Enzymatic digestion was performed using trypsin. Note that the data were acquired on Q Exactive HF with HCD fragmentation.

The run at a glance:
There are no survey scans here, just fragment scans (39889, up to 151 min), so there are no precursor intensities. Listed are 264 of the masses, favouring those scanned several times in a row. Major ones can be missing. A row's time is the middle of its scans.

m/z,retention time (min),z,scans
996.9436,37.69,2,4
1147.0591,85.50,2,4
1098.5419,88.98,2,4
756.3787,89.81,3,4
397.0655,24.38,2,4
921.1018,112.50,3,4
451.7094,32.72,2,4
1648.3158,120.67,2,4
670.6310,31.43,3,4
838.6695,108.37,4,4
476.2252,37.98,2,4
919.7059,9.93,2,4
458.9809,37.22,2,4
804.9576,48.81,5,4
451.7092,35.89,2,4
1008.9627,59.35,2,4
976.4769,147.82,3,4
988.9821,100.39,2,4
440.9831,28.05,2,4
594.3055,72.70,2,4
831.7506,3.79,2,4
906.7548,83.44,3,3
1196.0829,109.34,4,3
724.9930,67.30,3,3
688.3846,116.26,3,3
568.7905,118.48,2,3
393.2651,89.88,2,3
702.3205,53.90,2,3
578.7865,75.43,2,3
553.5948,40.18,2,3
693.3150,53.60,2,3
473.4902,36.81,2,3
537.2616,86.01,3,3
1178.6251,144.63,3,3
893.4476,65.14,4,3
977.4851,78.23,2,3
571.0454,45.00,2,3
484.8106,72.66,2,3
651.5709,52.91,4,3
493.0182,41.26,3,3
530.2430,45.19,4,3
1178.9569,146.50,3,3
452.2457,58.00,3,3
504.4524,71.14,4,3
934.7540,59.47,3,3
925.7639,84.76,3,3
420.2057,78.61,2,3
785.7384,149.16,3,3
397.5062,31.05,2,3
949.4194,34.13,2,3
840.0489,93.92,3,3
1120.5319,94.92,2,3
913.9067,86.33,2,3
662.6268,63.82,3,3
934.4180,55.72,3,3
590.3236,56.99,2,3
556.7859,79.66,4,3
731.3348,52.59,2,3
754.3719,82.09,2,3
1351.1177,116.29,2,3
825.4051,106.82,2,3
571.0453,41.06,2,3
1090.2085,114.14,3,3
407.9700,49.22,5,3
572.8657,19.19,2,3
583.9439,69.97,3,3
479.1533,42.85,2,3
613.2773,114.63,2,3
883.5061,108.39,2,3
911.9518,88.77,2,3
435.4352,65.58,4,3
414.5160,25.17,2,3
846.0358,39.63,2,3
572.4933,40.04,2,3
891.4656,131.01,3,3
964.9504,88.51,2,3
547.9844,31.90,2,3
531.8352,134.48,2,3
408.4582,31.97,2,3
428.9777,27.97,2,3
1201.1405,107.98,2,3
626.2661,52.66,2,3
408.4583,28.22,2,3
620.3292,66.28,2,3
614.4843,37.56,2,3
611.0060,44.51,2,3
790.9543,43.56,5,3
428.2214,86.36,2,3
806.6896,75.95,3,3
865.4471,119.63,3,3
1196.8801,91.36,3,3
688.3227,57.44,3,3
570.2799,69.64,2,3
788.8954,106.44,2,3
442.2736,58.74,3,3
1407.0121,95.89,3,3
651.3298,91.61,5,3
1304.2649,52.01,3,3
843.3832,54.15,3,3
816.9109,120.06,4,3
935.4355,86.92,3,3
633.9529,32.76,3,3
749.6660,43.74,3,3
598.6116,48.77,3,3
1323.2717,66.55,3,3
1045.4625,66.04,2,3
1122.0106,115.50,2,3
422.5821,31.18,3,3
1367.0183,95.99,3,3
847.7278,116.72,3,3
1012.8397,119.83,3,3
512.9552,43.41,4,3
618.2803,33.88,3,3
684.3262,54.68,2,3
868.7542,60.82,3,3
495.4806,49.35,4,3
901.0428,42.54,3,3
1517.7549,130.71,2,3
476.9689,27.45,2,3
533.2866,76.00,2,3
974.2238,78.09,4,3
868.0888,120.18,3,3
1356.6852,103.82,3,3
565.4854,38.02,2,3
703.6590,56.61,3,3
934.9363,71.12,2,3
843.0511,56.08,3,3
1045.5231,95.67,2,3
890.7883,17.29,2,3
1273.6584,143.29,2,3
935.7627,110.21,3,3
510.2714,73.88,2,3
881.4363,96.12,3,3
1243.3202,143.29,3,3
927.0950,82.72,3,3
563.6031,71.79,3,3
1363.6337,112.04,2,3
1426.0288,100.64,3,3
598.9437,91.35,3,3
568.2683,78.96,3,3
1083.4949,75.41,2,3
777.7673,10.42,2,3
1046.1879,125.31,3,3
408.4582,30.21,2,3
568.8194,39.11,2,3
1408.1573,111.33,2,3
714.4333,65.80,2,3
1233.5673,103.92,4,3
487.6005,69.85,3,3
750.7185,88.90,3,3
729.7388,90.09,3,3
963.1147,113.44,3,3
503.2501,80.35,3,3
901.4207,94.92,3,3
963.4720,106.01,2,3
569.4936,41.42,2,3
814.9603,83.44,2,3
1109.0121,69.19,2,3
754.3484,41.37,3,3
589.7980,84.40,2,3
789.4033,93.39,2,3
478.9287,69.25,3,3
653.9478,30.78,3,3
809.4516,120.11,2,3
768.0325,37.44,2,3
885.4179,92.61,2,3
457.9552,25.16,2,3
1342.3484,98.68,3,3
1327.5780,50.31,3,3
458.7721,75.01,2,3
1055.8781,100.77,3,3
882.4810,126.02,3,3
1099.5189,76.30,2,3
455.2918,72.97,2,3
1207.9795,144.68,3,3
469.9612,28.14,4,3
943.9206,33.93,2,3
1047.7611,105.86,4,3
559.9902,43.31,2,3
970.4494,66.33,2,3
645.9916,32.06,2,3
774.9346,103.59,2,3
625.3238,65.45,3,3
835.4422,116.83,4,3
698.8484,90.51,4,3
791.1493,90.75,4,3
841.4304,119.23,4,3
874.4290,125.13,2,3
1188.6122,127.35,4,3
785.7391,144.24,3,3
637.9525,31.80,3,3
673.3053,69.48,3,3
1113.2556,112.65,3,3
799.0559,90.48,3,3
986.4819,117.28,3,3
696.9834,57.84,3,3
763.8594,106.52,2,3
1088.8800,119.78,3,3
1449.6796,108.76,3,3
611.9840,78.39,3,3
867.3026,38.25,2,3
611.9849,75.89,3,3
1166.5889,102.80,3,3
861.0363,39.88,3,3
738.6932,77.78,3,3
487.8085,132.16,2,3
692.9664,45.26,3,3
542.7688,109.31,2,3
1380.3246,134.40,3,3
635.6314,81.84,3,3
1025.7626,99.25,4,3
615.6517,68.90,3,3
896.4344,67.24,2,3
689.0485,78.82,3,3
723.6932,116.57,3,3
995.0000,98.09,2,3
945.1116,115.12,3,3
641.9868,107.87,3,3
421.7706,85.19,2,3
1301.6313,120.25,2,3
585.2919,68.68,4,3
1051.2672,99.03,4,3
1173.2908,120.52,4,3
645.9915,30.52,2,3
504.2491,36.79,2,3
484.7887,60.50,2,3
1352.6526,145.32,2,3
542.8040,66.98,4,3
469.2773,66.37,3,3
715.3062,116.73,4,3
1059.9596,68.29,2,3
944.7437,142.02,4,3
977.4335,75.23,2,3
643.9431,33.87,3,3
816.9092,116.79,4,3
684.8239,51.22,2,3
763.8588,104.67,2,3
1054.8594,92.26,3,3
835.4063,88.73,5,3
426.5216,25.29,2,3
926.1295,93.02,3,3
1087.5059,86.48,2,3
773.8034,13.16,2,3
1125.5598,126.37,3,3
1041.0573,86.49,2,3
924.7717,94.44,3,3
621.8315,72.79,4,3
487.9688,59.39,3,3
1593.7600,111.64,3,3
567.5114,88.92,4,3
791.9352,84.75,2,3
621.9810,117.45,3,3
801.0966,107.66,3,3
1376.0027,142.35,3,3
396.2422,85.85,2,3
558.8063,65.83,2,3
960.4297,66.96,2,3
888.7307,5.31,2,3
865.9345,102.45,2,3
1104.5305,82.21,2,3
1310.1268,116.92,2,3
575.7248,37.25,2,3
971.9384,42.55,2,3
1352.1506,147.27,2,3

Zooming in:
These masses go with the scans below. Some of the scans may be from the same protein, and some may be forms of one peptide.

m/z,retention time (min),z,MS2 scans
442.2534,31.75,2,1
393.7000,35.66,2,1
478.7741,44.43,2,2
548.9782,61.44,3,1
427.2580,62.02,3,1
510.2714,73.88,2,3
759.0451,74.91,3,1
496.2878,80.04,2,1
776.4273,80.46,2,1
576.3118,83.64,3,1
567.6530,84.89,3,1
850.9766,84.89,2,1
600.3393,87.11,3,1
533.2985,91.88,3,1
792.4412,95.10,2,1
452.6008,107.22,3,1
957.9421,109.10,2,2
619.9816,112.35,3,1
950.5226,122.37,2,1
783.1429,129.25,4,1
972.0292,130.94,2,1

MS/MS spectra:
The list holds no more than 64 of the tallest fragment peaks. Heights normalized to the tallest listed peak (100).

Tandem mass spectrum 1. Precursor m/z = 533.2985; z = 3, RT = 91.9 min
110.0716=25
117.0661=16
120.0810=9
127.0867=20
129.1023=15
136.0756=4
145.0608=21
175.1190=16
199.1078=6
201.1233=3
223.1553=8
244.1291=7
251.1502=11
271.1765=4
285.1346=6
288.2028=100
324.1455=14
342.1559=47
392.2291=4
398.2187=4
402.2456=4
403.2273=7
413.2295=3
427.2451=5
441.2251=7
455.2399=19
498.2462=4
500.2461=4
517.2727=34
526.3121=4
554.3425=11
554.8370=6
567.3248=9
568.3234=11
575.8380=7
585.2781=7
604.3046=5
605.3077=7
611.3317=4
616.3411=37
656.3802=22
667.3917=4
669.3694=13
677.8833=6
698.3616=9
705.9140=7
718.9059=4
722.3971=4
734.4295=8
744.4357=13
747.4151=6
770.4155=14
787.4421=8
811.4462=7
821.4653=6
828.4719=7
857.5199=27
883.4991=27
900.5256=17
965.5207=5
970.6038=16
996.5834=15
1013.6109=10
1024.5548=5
First choice: SGVGFHILK(carb)VNDLR
Estimated confidence: good
Matched peaks:
175.1190,y(1)
288.2028,y(2)
403.2273,y(3)
517.2727,y(4)
616.3411,y(5)
787.4421,y(6)
900.5256,y(7)
1013.6109,y(8)
575.8380,y(9)(2+)
677.8833,y(11)(2+)
145.0608,b(2)
244.1291,b(3)
585.2781,b(6)
698.3616,b(7)
811.4462,b(8)
271.1765,y(2)-NH3
500.2461,y(4)-NH3
770.4155,y(6)-NH3
883.4991,y(7)-NH3
996.5834,y(8)-NH3
567.3248,y(9)-NH3(2+)
669.3694,y(11)-NH3(2+)
718.9059,y(12)-NH3(2+)
747.4151,y(13)-NH3(2+)
965.5207,b(9)-NH3
117.0661,a(2)
223.1553,int HI-CO
251.1502,int HI
285.1346,int FH
342.1559,int GFH
398.2187,int FHI
441.2251,int VGFH
455.2399,int GFHI
110.0716,H immonium
120.0810,F immonium

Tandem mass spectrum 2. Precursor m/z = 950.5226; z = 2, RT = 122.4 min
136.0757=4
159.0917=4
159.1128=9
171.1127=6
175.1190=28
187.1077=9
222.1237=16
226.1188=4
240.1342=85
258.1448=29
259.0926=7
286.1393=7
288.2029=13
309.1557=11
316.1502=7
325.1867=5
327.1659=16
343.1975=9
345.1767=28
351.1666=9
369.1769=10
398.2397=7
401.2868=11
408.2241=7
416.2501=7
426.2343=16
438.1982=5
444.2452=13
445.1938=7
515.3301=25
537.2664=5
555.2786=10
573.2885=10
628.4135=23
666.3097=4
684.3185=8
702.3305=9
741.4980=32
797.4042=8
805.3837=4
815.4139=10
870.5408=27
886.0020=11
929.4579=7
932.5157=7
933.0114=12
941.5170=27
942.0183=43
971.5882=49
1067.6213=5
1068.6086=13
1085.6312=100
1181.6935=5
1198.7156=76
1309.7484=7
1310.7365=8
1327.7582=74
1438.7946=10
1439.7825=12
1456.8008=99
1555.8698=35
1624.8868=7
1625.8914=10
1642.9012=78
First choice: EKSVEELNTELLNLLR
Estimated confidence: firm
Matched peaks:
175.1190,y(1)
288.2029,y(2)
401.2868,y(3)
515.3301,y(4)
628.4135,y(5)
741.4980,y(6)
870.5408,y(7)
971.5882,y(8)
1085.6312,y(9)
1198.7156,y(10)
1327.7582,y(11)
1456.8008,y(12)
1555.8698,y(13)
1642.9012,y(14)
886.0020,y(15)(2+)
258.1448,b(2)
345.1767,b(3)
444.2452,b(4)
573.2885,b(5)
702.3305,b(6)
815.4139,b(7)
929.4579,b(8)
1067.6213,y(9)-H2O
1068.6086,y(9)-NH3
1181.6935,y(10)-NH3
1309.7484,y(11)-H2O
1310.7365,y(11)-NH3
1438.7946,y(12)-H2O
1439.7825,y(12)-NH3
1624.8868,y(14)-H2O
240.1342,b(2)-H2O
327.1659,b(3)-H2O
426.2343,b(4)-H2O
555.2786,b(5)-H2O
684.3185,b(6)-H2O
797.4042,b(7)-H2O
416.2501,a(4)
941.5170,precursor-H2O(2+)
942.0183,precursor-NH3(2+)
159.1128,int SV-CO
187.1077,int SV
259.0926,int EE
316.1502,int SVE
445.1938,int SVEE
1625.8914,y(14)-H2O M+1

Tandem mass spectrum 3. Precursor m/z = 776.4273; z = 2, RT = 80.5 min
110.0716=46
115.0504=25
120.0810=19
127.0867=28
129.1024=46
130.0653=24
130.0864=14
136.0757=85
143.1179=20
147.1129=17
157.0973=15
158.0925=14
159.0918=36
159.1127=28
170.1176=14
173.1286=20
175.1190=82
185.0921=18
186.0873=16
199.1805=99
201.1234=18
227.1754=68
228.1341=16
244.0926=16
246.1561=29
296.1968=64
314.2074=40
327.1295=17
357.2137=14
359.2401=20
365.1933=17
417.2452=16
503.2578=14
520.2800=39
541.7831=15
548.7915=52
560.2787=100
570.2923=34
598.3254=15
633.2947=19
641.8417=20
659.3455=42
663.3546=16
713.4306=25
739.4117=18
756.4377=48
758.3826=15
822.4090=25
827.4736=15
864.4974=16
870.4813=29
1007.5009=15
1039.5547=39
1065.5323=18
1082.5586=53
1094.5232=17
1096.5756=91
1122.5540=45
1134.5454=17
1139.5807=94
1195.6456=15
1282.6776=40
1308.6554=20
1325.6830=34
First choice: not identified

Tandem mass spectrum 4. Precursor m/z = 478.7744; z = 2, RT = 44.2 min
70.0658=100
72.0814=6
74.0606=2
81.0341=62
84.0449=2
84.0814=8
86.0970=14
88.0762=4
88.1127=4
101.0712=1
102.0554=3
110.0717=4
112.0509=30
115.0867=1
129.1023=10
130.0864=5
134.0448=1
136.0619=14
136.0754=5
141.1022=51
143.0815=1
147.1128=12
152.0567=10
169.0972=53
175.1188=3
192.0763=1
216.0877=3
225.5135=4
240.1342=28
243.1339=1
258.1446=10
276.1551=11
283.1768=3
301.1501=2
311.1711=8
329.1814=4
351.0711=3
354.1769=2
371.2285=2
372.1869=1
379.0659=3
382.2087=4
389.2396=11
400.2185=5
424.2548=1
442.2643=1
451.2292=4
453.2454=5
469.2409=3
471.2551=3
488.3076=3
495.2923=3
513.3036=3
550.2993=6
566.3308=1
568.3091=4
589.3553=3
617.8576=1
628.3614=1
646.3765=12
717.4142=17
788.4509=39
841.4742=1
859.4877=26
First choice: PAAAGTVIEK
Estimated confidence: firm
Matched peaks:
147.1128,y(1)
276.1551,y(2)
389.2396,y(3)
488.3076,y(4)
589.3553,y(5)
646.3765,y(6)
717.4142,y(7)
788.4509,y(8)
859.4877,y(9)
169.0972,b(2)
240.1342,b(3)
311.1711,b(4)
469.2409,b(6)
568.3091,b(7)
129.1023,y(1)-H2O
130.0864,y(1)-NH3
258.1446,y(2)-H2O
371.2285,y(3)-H2O
628.3614,y(6)-H2O
841.4742,y(9)-H2O
451.2292,b(6)-H2O
550.2993,b(7)-H2O
141.1022,a(2)
283.1768,a(4)
115.0867,int AA-CO
143.0815,int AA
243.1339,int IE
301.1501,int AAGT
329.1814,int AGTV
70.0658,P immonium
72.0814,V immonium
74.0606,T immonium
84.0449,E-H2O immonium
84.0814,K-NH3 immonium
86.0970,L/I immonium
102.0554,E immonium

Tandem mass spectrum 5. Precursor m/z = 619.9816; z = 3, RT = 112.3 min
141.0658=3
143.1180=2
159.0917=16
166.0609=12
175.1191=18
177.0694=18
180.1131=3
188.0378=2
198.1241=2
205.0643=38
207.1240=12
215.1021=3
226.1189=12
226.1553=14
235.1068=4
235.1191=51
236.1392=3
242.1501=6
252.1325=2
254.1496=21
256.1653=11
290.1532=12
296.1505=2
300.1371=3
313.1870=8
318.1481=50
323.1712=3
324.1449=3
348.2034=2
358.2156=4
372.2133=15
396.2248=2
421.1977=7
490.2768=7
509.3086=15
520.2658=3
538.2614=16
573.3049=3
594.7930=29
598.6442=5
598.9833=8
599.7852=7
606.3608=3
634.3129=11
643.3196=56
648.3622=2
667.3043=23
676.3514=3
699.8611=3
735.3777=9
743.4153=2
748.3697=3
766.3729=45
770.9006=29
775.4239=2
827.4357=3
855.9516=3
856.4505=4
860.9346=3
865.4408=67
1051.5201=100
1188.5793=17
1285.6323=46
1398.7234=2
First choice: M(ox)GIAALPHWVVESFER
Estimated confidence: firm
Matched peaks:
175.1191,y(1)
226.1189,y(3)(2+)
538.2614,y(4)
667.3043,y(5)
766.3729,y(6)
865.4408,y(7)
1051.5201,y(8)
1188.5793,y(9)
594.7930,y(9)(2+)
1285.6323,y(10)
643.3196,y(10)(2+)
1398.7234,y(11)
699.8611,y(11)(2+)
735.3777,y(12)(2+)
770.9006,y(13)(2+)
827.4357,y(14)(2+)
855.9516,y(15)(2+)
205.0643,b(2)
318.1481,b(3)
573.3049,b(6)
634.3129,y(10)-H2O(2+)
141.0658,b(2)-CH4SO
254.1496,b(3)-CH4SO
300.1371,b(3)-H2O
396.2248,b(5)-CH4SO
509.3086,b(6)-CH4SO
606.3608,b(7)-CH4SO
743.4153,b(8)-CH4SO
177.0694,a(2)
290.1532,a(3)
207.1240,int PH-CO
235.1068,int SF
235.1191,int PH
242.1501,int GIA
256.1653,int IAA
296.1505,int HW-CO
313.1870,int GIAA
324.1449,int HW
348.2034,int LPH
421.1977,int PHW
520.2658,int PHWV
159.0917,W immonium
856.4505,y(15)(2+) M+1

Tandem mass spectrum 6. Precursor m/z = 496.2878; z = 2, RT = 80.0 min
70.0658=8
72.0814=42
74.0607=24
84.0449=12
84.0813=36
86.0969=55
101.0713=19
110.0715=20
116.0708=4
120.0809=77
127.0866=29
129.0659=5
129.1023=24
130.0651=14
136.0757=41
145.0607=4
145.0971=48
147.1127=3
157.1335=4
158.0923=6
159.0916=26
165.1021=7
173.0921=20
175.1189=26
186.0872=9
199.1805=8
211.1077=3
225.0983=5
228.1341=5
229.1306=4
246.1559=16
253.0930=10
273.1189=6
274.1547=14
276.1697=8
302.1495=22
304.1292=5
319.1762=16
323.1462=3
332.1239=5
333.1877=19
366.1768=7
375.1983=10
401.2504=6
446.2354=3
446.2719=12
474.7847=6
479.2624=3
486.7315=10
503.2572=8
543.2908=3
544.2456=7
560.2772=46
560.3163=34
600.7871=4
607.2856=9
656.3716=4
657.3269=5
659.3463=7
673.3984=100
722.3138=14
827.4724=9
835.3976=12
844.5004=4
First choice: FK(carb)LNLGTR
Estimated confidence: good
Matched peaks:
175.1189,y(1)
276.1697,y(2)
333.1877,y(3)
446.2719,y(4)
560.3163,y(5)
673.3984,y(6)
844.5004,y(7)
319.1762,b(2)
158.0923,y(1)-NH3
543.2908,y(5)-NH3
656.3716,y(6)-NH3
827.4724,y(7)-NH3
302.1495,b(2)-NH3
74.0607,T immonium
86.0969,L/I immonium
120.0809,F immonium

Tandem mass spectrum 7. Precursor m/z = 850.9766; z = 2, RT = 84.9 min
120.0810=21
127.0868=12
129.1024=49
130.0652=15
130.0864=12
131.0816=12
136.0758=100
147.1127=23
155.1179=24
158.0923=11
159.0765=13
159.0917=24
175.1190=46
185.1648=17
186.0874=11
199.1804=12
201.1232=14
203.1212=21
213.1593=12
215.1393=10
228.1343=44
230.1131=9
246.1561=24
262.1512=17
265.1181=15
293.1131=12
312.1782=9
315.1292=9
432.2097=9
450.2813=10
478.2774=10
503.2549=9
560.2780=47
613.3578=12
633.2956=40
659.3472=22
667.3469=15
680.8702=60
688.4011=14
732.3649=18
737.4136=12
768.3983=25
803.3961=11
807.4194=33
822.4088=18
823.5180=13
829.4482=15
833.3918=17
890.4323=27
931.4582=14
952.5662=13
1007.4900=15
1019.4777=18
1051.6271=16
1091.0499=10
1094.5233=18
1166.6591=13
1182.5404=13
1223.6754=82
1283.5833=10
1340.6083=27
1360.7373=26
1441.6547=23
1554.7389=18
First choice: LNIHGDVELTHLAIR
Estimated confidence: firm
Matched peaks:
175.1190,y(1)
823.5180,y(7)
952.5662,y(8)
1051.6271,y(9)
1166.6591,y(10)
1223.6754,y(11)
1360.7373,y(12)
680.8702,y(12)(2+)
737.4136,y(13)(2+)
228.1343,b(2)
478.2774,b(4)
158.0923,y(1)-NH3
633.2956,b(6)-NH3
732.3649,b(7)-NH3
450.2813,a(4)

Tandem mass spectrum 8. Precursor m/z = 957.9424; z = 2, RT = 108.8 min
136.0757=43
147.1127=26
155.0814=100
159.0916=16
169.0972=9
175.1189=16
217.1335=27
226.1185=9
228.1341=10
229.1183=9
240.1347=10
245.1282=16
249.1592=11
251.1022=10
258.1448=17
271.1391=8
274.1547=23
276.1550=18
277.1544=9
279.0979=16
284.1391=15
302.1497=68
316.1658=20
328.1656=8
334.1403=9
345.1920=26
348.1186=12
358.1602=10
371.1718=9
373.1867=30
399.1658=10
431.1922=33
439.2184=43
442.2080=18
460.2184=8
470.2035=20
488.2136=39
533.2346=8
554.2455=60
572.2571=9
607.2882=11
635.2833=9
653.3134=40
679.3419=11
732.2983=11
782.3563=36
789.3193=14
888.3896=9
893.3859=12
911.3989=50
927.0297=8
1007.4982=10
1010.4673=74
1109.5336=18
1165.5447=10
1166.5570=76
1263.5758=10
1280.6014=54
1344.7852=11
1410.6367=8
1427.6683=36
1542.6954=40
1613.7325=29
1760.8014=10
First choice: GPFADFNGVVEEVDYEK
Estimated confidence: firm
Matched peaks:
147.1127,y(1)
276.1550,y(2)
439.2184,y(3)
554.2455,y(4)
653.3134,y(5)
782.3563,y(6)
911.3989,y(7)
1010.4673,y(8)
1109.5336,y(9)
1166.5570,y(10)
1280.6014,y(11)
1427.6683,y(12)
1542.6954,y(13)
1613.7325,y(14)
1760.8014,y(15)
155.0814,b(2)
302.1497,b(3)
373.1867,b(4)
488.2136,b(5)
635.2833,b(6)
258.1448,y(2)-H2O
893.3859,y(7)-H2O
1263.5758,y(11)-NH3
1410.6367,y(12)-NH3
284.1391,b(3)-H2O
470.2035,b(5)-H2O
732.2983,b(7)-NH3
789.3193,b(8)-NH3
888.3896,b(9)-NH3
274.1547,a(3)
345.1920,a(4)
460.2184,a(5)
607.2882,a(6)
217.1335,int PF-CO
229.1183,int VE
245.1282,int PF
251.1022,int DY-CO
271.1391,int NGV
279.0979,int DY
316.1658,int PFA
334.1403,int FAD
358.1602,int VEE
431.1922,int PFAD
136.0757,Y immonium

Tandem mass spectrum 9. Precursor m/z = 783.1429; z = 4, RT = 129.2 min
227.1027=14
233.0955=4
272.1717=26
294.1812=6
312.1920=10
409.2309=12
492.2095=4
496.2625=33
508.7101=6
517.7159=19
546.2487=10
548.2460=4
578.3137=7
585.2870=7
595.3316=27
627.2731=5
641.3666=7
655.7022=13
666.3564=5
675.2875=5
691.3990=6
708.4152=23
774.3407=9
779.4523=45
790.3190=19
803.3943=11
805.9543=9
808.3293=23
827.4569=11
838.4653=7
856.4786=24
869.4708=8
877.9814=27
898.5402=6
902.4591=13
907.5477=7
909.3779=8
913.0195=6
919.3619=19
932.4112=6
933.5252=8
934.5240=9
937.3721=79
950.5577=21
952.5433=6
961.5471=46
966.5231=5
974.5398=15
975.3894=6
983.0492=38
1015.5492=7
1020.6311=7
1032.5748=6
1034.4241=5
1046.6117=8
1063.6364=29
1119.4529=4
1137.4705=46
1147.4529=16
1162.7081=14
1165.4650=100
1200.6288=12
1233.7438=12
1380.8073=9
First choice: EMFREDEPMPLTSGEFAVLK(carb)ALVSHPR
Estimated confidence: good
Matched peaks:
272.1717,y(2)
409.2309,y(3)
496.2625,y(4)
595.3316,y(5)
708.4152,y(6)
779.4523,y(7)
950.5577,y(8)
1063.6364,y(9)
1162.7081,y(10)
1233.7438,y(11)
1380.8073,y(12)
827.4569,y(15)(2+)
877.9814,y(16)(2+)
934.5240,y(17)(2+)
983.0492,y(18)(2+)
655.7022,y(18)(3+)
808.3293,b(6)
937.3721,b(7)
1034.4241,b(8)
517.7159,b(8)(2+)
1165.4650,b(9)
933.5252,y(8)-NH3
1046.6117,y(9)-NH3
869.4708,y(16)-NH3(2+)
974.5398,y(18)-NH3(2+)
546.2487,b(4)-H2O
675.2875,b(5)-H2O
790.3190,b(6)-H2O
919.3619,b(7)-H2O
508.7101,b(8)-H2O(2+)
1147.4529,b(9)-H2O
233.0955,a(2)
909.3779,a(7)
1137.4705,a(9)
227.1027,int EP
294.1812,int PLT-H2O
312.1920,int PLT
548.2460,int FRED
585.2870,int PLTSGE

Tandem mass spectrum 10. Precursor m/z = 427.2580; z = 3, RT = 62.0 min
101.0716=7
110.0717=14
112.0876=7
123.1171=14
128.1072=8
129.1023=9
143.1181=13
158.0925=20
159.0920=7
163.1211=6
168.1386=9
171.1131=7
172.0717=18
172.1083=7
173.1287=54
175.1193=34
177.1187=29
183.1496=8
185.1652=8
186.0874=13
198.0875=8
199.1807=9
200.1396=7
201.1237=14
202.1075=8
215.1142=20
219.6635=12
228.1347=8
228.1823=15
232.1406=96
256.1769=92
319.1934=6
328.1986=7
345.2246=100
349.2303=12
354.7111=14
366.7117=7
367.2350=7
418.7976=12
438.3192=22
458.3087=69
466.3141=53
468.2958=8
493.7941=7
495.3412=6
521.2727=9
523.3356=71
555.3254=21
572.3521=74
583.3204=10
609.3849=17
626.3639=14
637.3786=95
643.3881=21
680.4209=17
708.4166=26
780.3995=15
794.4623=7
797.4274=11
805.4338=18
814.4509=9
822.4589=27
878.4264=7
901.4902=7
First choice: RVPLGNANLIGR
Estimated confidence: firm
Matched peaks:
175.1193,y(1)
232.1406,y(2)
345.2246,y(3)
458.3087,y(4)
572.3521,y(5)
643.3881,y(6)
814.4509,y(8)
256.1769,b(2)
177.1187,b(3)(2+)
466.3141,b(4)
523.3356,b(5)
637.3786,b(6)
319.1934,b(6)(2+)
708.4166,b(7)
354.7111,b(7)(2+)
822.4589,b(8)
158.0925,y(1)-NH3
215.1142,y(2)-NH3
328.1986,y(3)-NH3
555.3254,y(5)-NH3
626.3639,y(6)-NH3
797.4274,y(8)-NH3
805.4338,b(8)-NH3
228.1823,a(2)
438.3192,a(4)
495.3412,a(5)
609.3849,a(6)
680.4209,a(7)
794.4623,a(8)
143.1181,int LG-CO
171.1131,int LG
172.0717,int GN
186.0874,int NA
200.1396,int NL-CO
228.1347,int NL
367.2350,int VPLG
112.0876,R-NH3 immonium

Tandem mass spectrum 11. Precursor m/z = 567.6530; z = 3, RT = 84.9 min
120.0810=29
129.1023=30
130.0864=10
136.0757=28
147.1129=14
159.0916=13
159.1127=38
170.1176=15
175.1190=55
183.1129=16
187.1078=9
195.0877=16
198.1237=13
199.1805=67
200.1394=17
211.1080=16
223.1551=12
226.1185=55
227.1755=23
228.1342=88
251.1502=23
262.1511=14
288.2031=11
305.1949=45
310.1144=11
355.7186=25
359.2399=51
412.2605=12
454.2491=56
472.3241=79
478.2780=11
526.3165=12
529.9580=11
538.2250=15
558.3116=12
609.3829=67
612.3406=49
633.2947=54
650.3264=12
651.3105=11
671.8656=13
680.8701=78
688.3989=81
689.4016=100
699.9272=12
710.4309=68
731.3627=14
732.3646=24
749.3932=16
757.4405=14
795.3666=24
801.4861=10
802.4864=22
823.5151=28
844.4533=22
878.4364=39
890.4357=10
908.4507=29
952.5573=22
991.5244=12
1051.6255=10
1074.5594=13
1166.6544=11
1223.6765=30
Same neutral mass as scan 7, in a different charge state and at about the same time. Recurring here: scan 7's b(4), y(1), y(7), y(8), y(9), y(10), y(11) and y(12)(2+).
First choice: LNIHGDVELTHLAIR
Estimated confidence: firm
Matched peaks:
175.1190,y(1)
288.2031,y(2)
359.2399,y(3)
472.3241,y(4)
609.3829,y(5)
305.1949,y(5)(2+)
710.4309,y(6)
355.7186,y(6)(2+)
823.5151,y(7)
412.2605,y(7)(2+)
952.5573,y(8)
1051.6255,y(9)
526.3165,y(9)(2+)
1166.6544,y(10)
1223.6765,y(11)
612.3406,y(11)(2+)
680.8701,y(12)(2+)
454.2491,y(12)(3+)
529.9580,y(14)(3+)
228.1342,b(2)
478.2780,b(4)
650.3264,b(6)
749.3932,b(7)
878.4364,b(8)
991.5244,b(9)
671.8656,b(12)(2+)
211.1080,b(2)-NH3
633.2947,b(6)-NH3
732.3646,b(7)-NH3
1074.5594,b(10)-H2O
200.1394,a(2)
195.0877,int HG
223.1551,int IH-CO
251.1502,int IH
310.1144,int HGD

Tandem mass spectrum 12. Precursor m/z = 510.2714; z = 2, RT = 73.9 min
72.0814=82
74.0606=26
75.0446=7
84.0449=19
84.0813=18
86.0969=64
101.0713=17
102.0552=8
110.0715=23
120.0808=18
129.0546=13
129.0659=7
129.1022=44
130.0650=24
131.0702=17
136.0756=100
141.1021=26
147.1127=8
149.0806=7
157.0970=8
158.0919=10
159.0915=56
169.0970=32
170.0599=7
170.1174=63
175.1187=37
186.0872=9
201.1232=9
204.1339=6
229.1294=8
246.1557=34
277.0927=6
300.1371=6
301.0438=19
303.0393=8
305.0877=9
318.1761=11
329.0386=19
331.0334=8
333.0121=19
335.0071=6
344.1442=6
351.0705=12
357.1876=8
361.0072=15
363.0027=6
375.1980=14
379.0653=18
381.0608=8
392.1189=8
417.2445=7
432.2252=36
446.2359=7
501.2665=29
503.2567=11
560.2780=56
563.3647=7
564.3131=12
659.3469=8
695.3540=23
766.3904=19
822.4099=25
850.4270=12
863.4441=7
First choice: GVPAMFVNGK
Estimated confidence: firm
Matched peaks:
147.1127,y(1)
204.1339,y(2)
318.1761,y(3)
417.2445,y(4)
564.3131,y(5)
695.3540,y(6)
766.3904,y(7)
863.4441,y(8)
432.2252,y(8)(2+)
157.0970,b(2)
129.1022,a(2)
501.2665,precursor-H2O(2+)
300.1371,int PAM
72.0814,V immonium
84.0813,K-NH3 immonium
120.0808,F immonium

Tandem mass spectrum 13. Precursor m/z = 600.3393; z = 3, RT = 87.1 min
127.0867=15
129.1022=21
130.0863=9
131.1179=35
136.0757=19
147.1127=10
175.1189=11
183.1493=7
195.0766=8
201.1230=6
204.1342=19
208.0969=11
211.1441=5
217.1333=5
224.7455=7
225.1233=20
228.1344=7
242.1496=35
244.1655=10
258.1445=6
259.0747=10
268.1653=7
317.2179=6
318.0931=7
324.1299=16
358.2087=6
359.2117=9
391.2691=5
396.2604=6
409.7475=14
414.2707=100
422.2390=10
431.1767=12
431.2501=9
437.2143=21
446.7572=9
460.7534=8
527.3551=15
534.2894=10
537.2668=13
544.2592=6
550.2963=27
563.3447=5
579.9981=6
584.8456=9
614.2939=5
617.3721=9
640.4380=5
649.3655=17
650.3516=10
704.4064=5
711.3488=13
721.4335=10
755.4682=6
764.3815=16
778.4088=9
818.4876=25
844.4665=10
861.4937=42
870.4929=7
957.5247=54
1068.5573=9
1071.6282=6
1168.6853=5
First choice: QM(ox)LNKPPLPFTK(carb)GLR
Estimated confidence: speculative
Matched peaks:
175.1189,y(1)
617.3721,y(5)
861.4937,y(7)
431.2501,y(7)(2+)
1071.6282,y(9)
1168.6853,y(10)
584.8456,y(10)(2+)
844.4665,y(7)-NH3
259.0747,b(2)-NH3
614.2939,b(5)-NH3
711.3488,b(6)-NH3
460.7534,b(8)-H2O(2+)

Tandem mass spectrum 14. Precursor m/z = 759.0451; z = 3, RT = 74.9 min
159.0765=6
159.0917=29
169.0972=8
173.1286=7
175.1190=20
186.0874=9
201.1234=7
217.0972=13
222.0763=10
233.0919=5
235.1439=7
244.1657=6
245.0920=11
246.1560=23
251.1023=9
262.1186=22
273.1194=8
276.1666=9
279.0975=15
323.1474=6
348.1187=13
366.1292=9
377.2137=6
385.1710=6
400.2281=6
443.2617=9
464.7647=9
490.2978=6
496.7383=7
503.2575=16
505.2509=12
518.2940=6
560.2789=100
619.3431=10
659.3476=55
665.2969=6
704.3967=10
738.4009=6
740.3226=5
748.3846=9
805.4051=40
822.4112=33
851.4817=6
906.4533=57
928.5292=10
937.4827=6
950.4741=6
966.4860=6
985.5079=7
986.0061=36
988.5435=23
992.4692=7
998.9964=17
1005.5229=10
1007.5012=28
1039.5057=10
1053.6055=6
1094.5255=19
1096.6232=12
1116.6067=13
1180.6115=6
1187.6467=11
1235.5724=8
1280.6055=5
First choice: FNPPKVEGK(carb)DDVTGEELTTR
Estimated confidence: tentative
Alternatives: FNPPK(carb)VEGKDDVTGEELTTR, speculative
The site of the modification is ambiguous.
Matched peaks (first sequence):
175.1190,y(1)
276.1666,y(2)
377.2137,y(3)
490.2978,y(4)
619.3431,y(5)
748.3846,y(6)
805.4051,y(7)
906.4533,y(8)
1005.5229,y(9)
1235.5724,y(11)
1007.5012,y(18)(2+)
262.1186,b(2)
950.4741,y(17)-NH3(2+)
998.9964,y(18)-NH3(2+)
245.0920,b(2)-NH3

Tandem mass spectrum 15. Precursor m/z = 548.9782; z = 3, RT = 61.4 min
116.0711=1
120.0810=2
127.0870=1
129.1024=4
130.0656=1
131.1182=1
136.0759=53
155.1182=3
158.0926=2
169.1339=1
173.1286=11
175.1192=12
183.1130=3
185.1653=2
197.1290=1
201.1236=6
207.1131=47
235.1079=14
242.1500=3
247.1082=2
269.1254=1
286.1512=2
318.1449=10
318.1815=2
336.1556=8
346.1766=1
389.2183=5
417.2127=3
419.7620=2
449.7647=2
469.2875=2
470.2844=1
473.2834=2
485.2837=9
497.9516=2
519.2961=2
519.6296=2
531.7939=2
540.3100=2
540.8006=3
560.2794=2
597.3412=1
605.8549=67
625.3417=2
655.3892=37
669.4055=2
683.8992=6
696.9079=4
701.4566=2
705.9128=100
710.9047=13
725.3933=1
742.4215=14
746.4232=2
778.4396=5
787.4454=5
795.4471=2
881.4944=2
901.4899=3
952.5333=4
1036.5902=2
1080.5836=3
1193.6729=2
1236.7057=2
First choice: AYTVIQARPTAGLQR
Estimated confidence: firm
Matched peaks:
175.1192,y(1)
473.2834,y(4)
742.4215,y(7)
449.7647,y(8)(2+)
485.2837,y(9)(2+)
605.8549,y(11)(2+)
655.3892,y(12)(2+)
705.9128,y(13)(2+)
787.4454,y(14)(2+)
235.1079,b(2)
336.1556,b(3)
158.0926,y(1)-NH3
286.1512,y(2)-NH3
725.3933,y(7)-NH3
881.4944,y(8)-NH3
952.5333,y(9)-NH3
1080.5836,y(10)-NH3
540.3100,y(10)-H2O(2+)
540.8006,y(10)-NH3(2+)
1193.6729,y(11)-NH3
597.3412,y(11)-NH3(2+)
696.9079,y(13)-H2O(2+)
778.4396,y(14)-H2O(2+)
318.1449,b(3)-H2O
417.2127,b(4)-H2O
207.1131,a(2)
173.1286,int TV-CO
183.1130,int TV-H2O
201.1236,int TV
242.1500,int IQ
469.2875,int IQAR
136.0759,Y immonium

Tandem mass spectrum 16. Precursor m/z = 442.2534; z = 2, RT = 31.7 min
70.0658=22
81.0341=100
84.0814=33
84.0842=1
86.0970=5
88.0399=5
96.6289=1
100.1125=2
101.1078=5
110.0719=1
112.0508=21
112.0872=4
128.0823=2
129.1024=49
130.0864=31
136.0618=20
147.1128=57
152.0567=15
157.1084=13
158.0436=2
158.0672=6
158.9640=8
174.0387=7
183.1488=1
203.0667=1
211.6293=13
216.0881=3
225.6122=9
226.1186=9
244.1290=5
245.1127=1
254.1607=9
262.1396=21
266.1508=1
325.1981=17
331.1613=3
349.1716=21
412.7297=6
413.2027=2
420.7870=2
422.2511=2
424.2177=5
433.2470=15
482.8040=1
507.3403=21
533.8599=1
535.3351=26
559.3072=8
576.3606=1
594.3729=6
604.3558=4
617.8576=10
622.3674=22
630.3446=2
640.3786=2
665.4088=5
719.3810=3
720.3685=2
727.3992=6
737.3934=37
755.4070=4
First choice: RPAPISDK
Estimated confidence: firm
Matched peaks:
147.1128,y(1)
262.1396,y(2)
349.1716,y(3)
559.3072,y(5)
630.3446,y(6)
727.3992,y(7)
254.1607,b(2)
325.1981,b(3)
422.2511,b(4)
211.6293,b(4)(2+)
535.3351,b(5)
622.3674,b(6)
737.3934,b(7)
129.1024,y(1)-H2O
130.0864,y(1)-NH3
244.1290,y(2)-H2O
245.1127,y(2)-NH3
331.1613,y(3)-H2O
604.3558,b(6)-H2O
719.3810,b(7)-H2O
720.3685,b(7)-NH3
507.3403,a(5)
594.3729,a(6)
433.2470,precursor-H2O(2+)
203.0667,int SD
266.1508,int PAP
413.2027,int PISD
70.0658,P immonium
84.0814,K-NH3 immonium
86.0970,L/I immonium
88.0399,D immonium
101.1078,K immonium
112.0872,R-NH3 immonium

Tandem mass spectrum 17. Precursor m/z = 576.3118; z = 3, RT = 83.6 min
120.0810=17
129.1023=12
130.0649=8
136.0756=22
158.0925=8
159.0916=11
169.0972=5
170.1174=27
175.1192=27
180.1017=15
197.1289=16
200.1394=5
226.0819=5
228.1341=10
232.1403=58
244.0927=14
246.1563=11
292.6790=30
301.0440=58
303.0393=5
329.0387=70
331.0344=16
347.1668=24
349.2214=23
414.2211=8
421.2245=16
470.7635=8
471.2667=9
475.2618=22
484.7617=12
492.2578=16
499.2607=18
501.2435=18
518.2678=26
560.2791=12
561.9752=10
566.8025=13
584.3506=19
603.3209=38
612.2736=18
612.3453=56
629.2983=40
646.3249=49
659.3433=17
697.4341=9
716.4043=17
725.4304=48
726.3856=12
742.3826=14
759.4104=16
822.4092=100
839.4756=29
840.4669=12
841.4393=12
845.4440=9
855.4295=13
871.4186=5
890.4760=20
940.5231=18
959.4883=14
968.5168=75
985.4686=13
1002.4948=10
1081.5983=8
First choice: IDRNILNELQK(carb)DGR
Estimated confidence: good
Matched peaks:
175.1192,y(1)
232.1403,y(2)
347.1668,y(3)
518.2678,y(4)
646.3249,y(5)
759.4104,y(6)
1002.4948,y(8)
499.2607,b(4)
612.3453,b(5)
725.4304,b(6)
839.4756,b(7)
968.5168,b(8)
484.7617,b(8)(2+)
1081.5983,b(9)
158.0925,y(1)-NH3
501.2435,y(4)-NH3
629.2983,y(5)-NH3
742.3826,y(6)-NH3
871.4186,y(7)-NH3
985.4686,y(8)-NH3
471.2667,a(4)
584.3506,a(5)
697.4341,a(6)
940.5231,a(8)
200.1394,int NI-CO
226.0819,int NE-H2O
228.1341,int NI
244.0927,int NE

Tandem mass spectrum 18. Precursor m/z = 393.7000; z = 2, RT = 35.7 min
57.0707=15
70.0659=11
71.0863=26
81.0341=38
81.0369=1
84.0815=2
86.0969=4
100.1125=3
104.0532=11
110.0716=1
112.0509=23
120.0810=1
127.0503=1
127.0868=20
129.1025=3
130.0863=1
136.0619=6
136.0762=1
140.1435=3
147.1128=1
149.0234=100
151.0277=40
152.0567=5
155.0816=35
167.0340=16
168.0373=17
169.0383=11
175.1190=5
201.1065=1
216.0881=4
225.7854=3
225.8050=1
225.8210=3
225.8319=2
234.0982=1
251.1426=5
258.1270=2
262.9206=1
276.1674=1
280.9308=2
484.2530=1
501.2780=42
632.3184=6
First choice: GPMPQTR
Estimated confidence: good
Source protein: Elongation factor Tu, mitochondrial (TUFM, P49411)
Matched peaks:
175.1190,y(1)
276.1674,y(2)
501.2780,y(4)
251.1426,y(4)(2+)
632.3184,y(5)
155.0816,b(2)
484.2530,y(4)-NH3
127.0868,a(2)
258.1270,a(3)
70.0659,P immonium
104.0532,M immonium

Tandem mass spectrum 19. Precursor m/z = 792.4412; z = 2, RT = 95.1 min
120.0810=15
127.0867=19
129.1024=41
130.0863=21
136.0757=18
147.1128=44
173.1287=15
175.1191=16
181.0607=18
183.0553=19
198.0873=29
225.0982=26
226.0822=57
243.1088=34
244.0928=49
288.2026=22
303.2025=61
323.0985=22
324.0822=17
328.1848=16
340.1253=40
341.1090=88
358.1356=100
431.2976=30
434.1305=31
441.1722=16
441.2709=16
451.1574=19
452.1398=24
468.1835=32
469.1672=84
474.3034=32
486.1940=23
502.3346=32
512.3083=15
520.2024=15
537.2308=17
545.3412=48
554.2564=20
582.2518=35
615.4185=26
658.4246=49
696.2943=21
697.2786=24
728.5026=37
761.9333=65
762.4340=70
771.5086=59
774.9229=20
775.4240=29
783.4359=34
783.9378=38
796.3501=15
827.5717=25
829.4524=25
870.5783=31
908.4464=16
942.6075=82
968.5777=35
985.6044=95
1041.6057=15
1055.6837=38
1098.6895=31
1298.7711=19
First choice: QNDQIDVLLAK(carb)GVK
Estimated confidence: good
Matched peaks:
147.1128,y(1)
303.2025,y(3)
474.3034,y(4)
545.3412,y(5)
658.4246,y(6)
771.5086,y(7)
870.5783,y(8)
985.6044,y(9)
1098.6895,y(10)
243.1088,b(2)
358.1356,b(3)
486.1940,b(4)
129.1024,y(1)-H2O
130.0863,y(1)-NH3
968.5777,y(9)-NH3
225.0982,b(2)-H2O
226.0822,b(2)-NH3
340.1253,b(3)-H2O
341.1090,b(3)-NH3
468.1835,b(4)-H2O
469.1672,b(4)-NH3
582.2518,b(5)-NH3
696.2943,b(6)-H2O
697.2786,b(6)-NH3
796.3501,b(7)-NH3
908.4464,b(8)-H2O
783.4359,precursor-H2O(2+)
244.0928,int DQ
328.1848,int IDV
441.2709,int IDVL
783.9378,precursor-H2O(2+) M+1

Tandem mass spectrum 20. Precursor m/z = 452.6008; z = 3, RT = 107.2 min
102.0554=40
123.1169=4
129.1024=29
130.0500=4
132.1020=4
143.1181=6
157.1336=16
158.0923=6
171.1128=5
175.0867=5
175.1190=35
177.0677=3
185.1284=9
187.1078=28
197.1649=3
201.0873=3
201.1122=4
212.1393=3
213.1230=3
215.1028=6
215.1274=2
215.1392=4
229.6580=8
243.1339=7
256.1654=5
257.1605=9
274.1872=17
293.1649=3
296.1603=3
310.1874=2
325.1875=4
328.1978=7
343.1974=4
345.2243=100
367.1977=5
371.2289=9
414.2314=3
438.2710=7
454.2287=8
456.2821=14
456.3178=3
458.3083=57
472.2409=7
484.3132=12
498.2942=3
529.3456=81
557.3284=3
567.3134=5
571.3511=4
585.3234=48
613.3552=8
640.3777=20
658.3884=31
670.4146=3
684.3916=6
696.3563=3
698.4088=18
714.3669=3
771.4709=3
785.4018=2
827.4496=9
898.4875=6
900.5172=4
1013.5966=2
First choice: DVKIEIEAIAVR
Estimated confidence: fair
Alternatives: DVKLEIEAIAVR, speculative
Leucine and isoleucine cannot be told apart here.
Matched peaks (first sequence):
175.1190,y(1)
274.1872,y(2)
345.2243,y(3)
458.3083,y(4)
229.6580,y(4)(2+)
529.3456,y(5)
658.3884,y(6)
771.4709,y(7)
900.5172,y(8)
1013.5966,y(9)
571.3511,y(10)(2+)
215.1028,b(2)
343.1974,b(3)
456.2821,b(4)
585.3234,b(5)
293.1649,b(5)(2+)
698.4088,b(6)
827.4496,b(7)
414.2314,b(7)(2+)
898.4875,b(8)
158.0923,y(1)-NH3
257.1605,y(2)-NH3
328.1978,y(3)-NH3
640.3777,y(6)-H2O
498.2942,y(9)-H2O(2+)
325.1875,b(3)-H2O
438.2710,b(4)-H2O
567.3134,b(5)-H2O
187.1078,a(2)
557.3284,a(5)
670.4146,a(6)
143.1181,int AV-CO
157.1336,int AI-CO
171.1128,int AV
185.1284,int AI
201.0873,int EA
215.1392,int IE-CO
243.1339,int IE
256.1654,int AIA
371.2289,int KIE
484.3132,int KIEI
102.0554,E immonium

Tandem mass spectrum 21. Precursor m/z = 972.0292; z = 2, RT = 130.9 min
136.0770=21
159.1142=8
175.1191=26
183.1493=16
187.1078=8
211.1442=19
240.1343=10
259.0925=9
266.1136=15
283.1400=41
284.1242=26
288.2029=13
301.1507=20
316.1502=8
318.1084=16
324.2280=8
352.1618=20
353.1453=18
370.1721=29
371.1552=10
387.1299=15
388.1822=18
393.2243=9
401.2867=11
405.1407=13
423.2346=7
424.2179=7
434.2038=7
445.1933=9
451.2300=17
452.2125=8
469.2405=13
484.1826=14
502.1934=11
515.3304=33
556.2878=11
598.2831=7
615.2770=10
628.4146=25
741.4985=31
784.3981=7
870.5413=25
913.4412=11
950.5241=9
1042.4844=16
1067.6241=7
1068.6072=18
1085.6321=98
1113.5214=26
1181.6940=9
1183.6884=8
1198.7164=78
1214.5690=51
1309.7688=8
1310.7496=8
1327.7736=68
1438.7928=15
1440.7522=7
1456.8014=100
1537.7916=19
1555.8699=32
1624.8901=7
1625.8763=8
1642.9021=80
Against scan 2, the neutral mass is about 43.01 Da heavier. Recurring here: scan 2's y(5), y(6), y(7), y(9), y(10), y(12), y(13) and y(14). Shifted by that mass: that scan's b(2) to 301.1507, b(3) to 388.1822.
First choice: EK(carb)SVEELNTELLNLLR
Estimated confidence: fair
Alternatives: (carb)-EKSVEELNTELLNLLR, speculative
The site of the modification is ambiguous.
Matched peaks (first sequence):
175.1191,y(1)
288.2029,y(2)
401.2867,y(3)
515.3304,y(4)
628.4146,y(5)
741.4985,y(6)
870.5413,y(7)
1085.6321,y(9)
1198.7164,y(10)
1456.8014,y(12)
1555.8699,y(13)
1642.9021,y(14)
301.1507,b(2)
388.1822,b(3)
1067.6241,y(9)-H2O
1068.6072,y(9)-NH3
1181.6940,y(10)-NH3
1438.7928,y(12)-H2O
1624.8901,y(14)-H2O
1625.8763,y(14)-NH3
283.1400,b(2)-H2O
284.1242,b(2)-NH3
370.1721,b(3)-H2O
371.1552,b(3)-NH3
469.2405,b(4)-H2O
598.2831,b(5)-H2O
159.1142,int SV-CO
187.1078,int SV
259.0925,int EE
316.1502,int SVE
445.1933,int SVEE

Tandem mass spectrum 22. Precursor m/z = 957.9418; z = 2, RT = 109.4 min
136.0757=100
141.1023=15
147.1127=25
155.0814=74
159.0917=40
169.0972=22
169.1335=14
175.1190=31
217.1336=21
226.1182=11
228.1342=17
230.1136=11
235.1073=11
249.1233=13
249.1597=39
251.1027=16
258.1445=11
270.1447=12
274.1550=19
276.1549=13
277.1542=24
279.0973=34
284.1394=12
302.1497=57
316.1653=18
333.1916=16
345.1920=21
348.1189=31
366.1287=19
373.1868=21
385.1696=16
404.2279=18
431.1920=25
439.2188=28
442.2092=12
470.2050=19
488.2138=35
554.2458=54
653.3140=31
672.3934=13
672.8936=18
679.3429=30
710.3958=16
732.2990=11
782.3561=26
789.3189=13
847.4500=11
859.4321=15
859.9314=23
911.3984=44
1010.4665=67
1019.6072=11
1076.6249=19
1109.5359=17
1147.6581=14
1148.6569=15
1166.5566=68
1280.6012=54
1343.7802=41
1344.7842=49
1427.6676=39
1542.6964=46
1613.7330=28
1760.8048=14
The same precursor as scan 8. Shared peaks include that scan's y(8), y(9), y(10), y(11), y(12), y(13), y(14) and y(15).
First choice: GPFADFNGVVEEVDYEK
Estimated confidence: firm
Matched peaks:
147.1127,y(1)
276.1549,y(2)
439.2188,y(3)
554.2458,y(4)
653.3140,y(5)
782.3561,y(6)
911.3984,y(7)
1010.4665,y(8)
1109.5359,y(9)
1166.5566,y(10)
1280.6012,y(11)
1427.6676,y(12)
1542.6964,y(13)
1613.7330,y(14)
1760.8048,y(15)
155.0814,b(2)
302.1497,b(3)
373.1868,b(4)
488.2138,b(5)
258.1445,y(2)-H2O
284.1394,b(3)-H2O
470.2050,b(5)-H2O
732.2990,b(7)-NH3
789.3189,b(8)-NH3
274.1550,a(3)
345.1920,a(4)
251.1027,int DY-CO
279.0973,int DY
316.1653,int PFA
431.1920,int PFAD
136.0757,Y immonium

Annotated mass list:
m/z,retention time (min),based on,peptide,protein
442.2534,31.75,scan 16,RPAPISDK,-
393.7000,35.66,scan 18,GPMPQTR,TUFM
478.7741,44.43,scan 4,PAAAGTVIEK,-
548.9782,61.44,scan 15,AYTVIQARPTAGLQR,-
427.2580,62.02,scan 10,RVPLGNANLIGR,-
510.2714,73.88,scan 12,GVPAMFVNGK,-
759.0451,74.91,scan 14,FNPPKVEGK(carb)DDVTGEELTTR (site uncertain),-
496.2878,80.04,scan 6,FK(carb)LNLGTR,-
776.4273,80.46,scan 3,unknown,-
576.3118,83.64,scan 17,IDRNILNELQK(carb)DGR,-
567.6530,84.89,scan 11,LNIHGDVELTHLAIR,-
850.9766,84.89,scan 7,LNIHGDVELTHLAIR,-
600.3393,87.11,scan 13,QM(ox)LNKPPLPFTK(carb)GLR (only a guess),-
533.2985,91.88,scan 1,SGVGFHILK(carb)VNDLR,-
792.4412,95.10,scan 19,QNDQIDVLLAK(carb)GVK,-
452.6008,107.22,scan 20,DVKIEIEAIAVR (I or L uncertain),-
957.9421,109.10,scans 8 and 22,GPFADFNGVVEEVDYEK,-
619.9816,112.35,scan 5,M(ox)GIAALPHWVVESFER,-
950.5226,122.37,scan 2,EKSVEELNTELLNLLR,-
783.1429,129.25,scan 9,EMFREDEPMPLTSGEFAVLK(carb)ALVSHPR,-
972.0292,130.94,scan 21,EK(carb)SVEELNTELLNLLR (site uncertain),-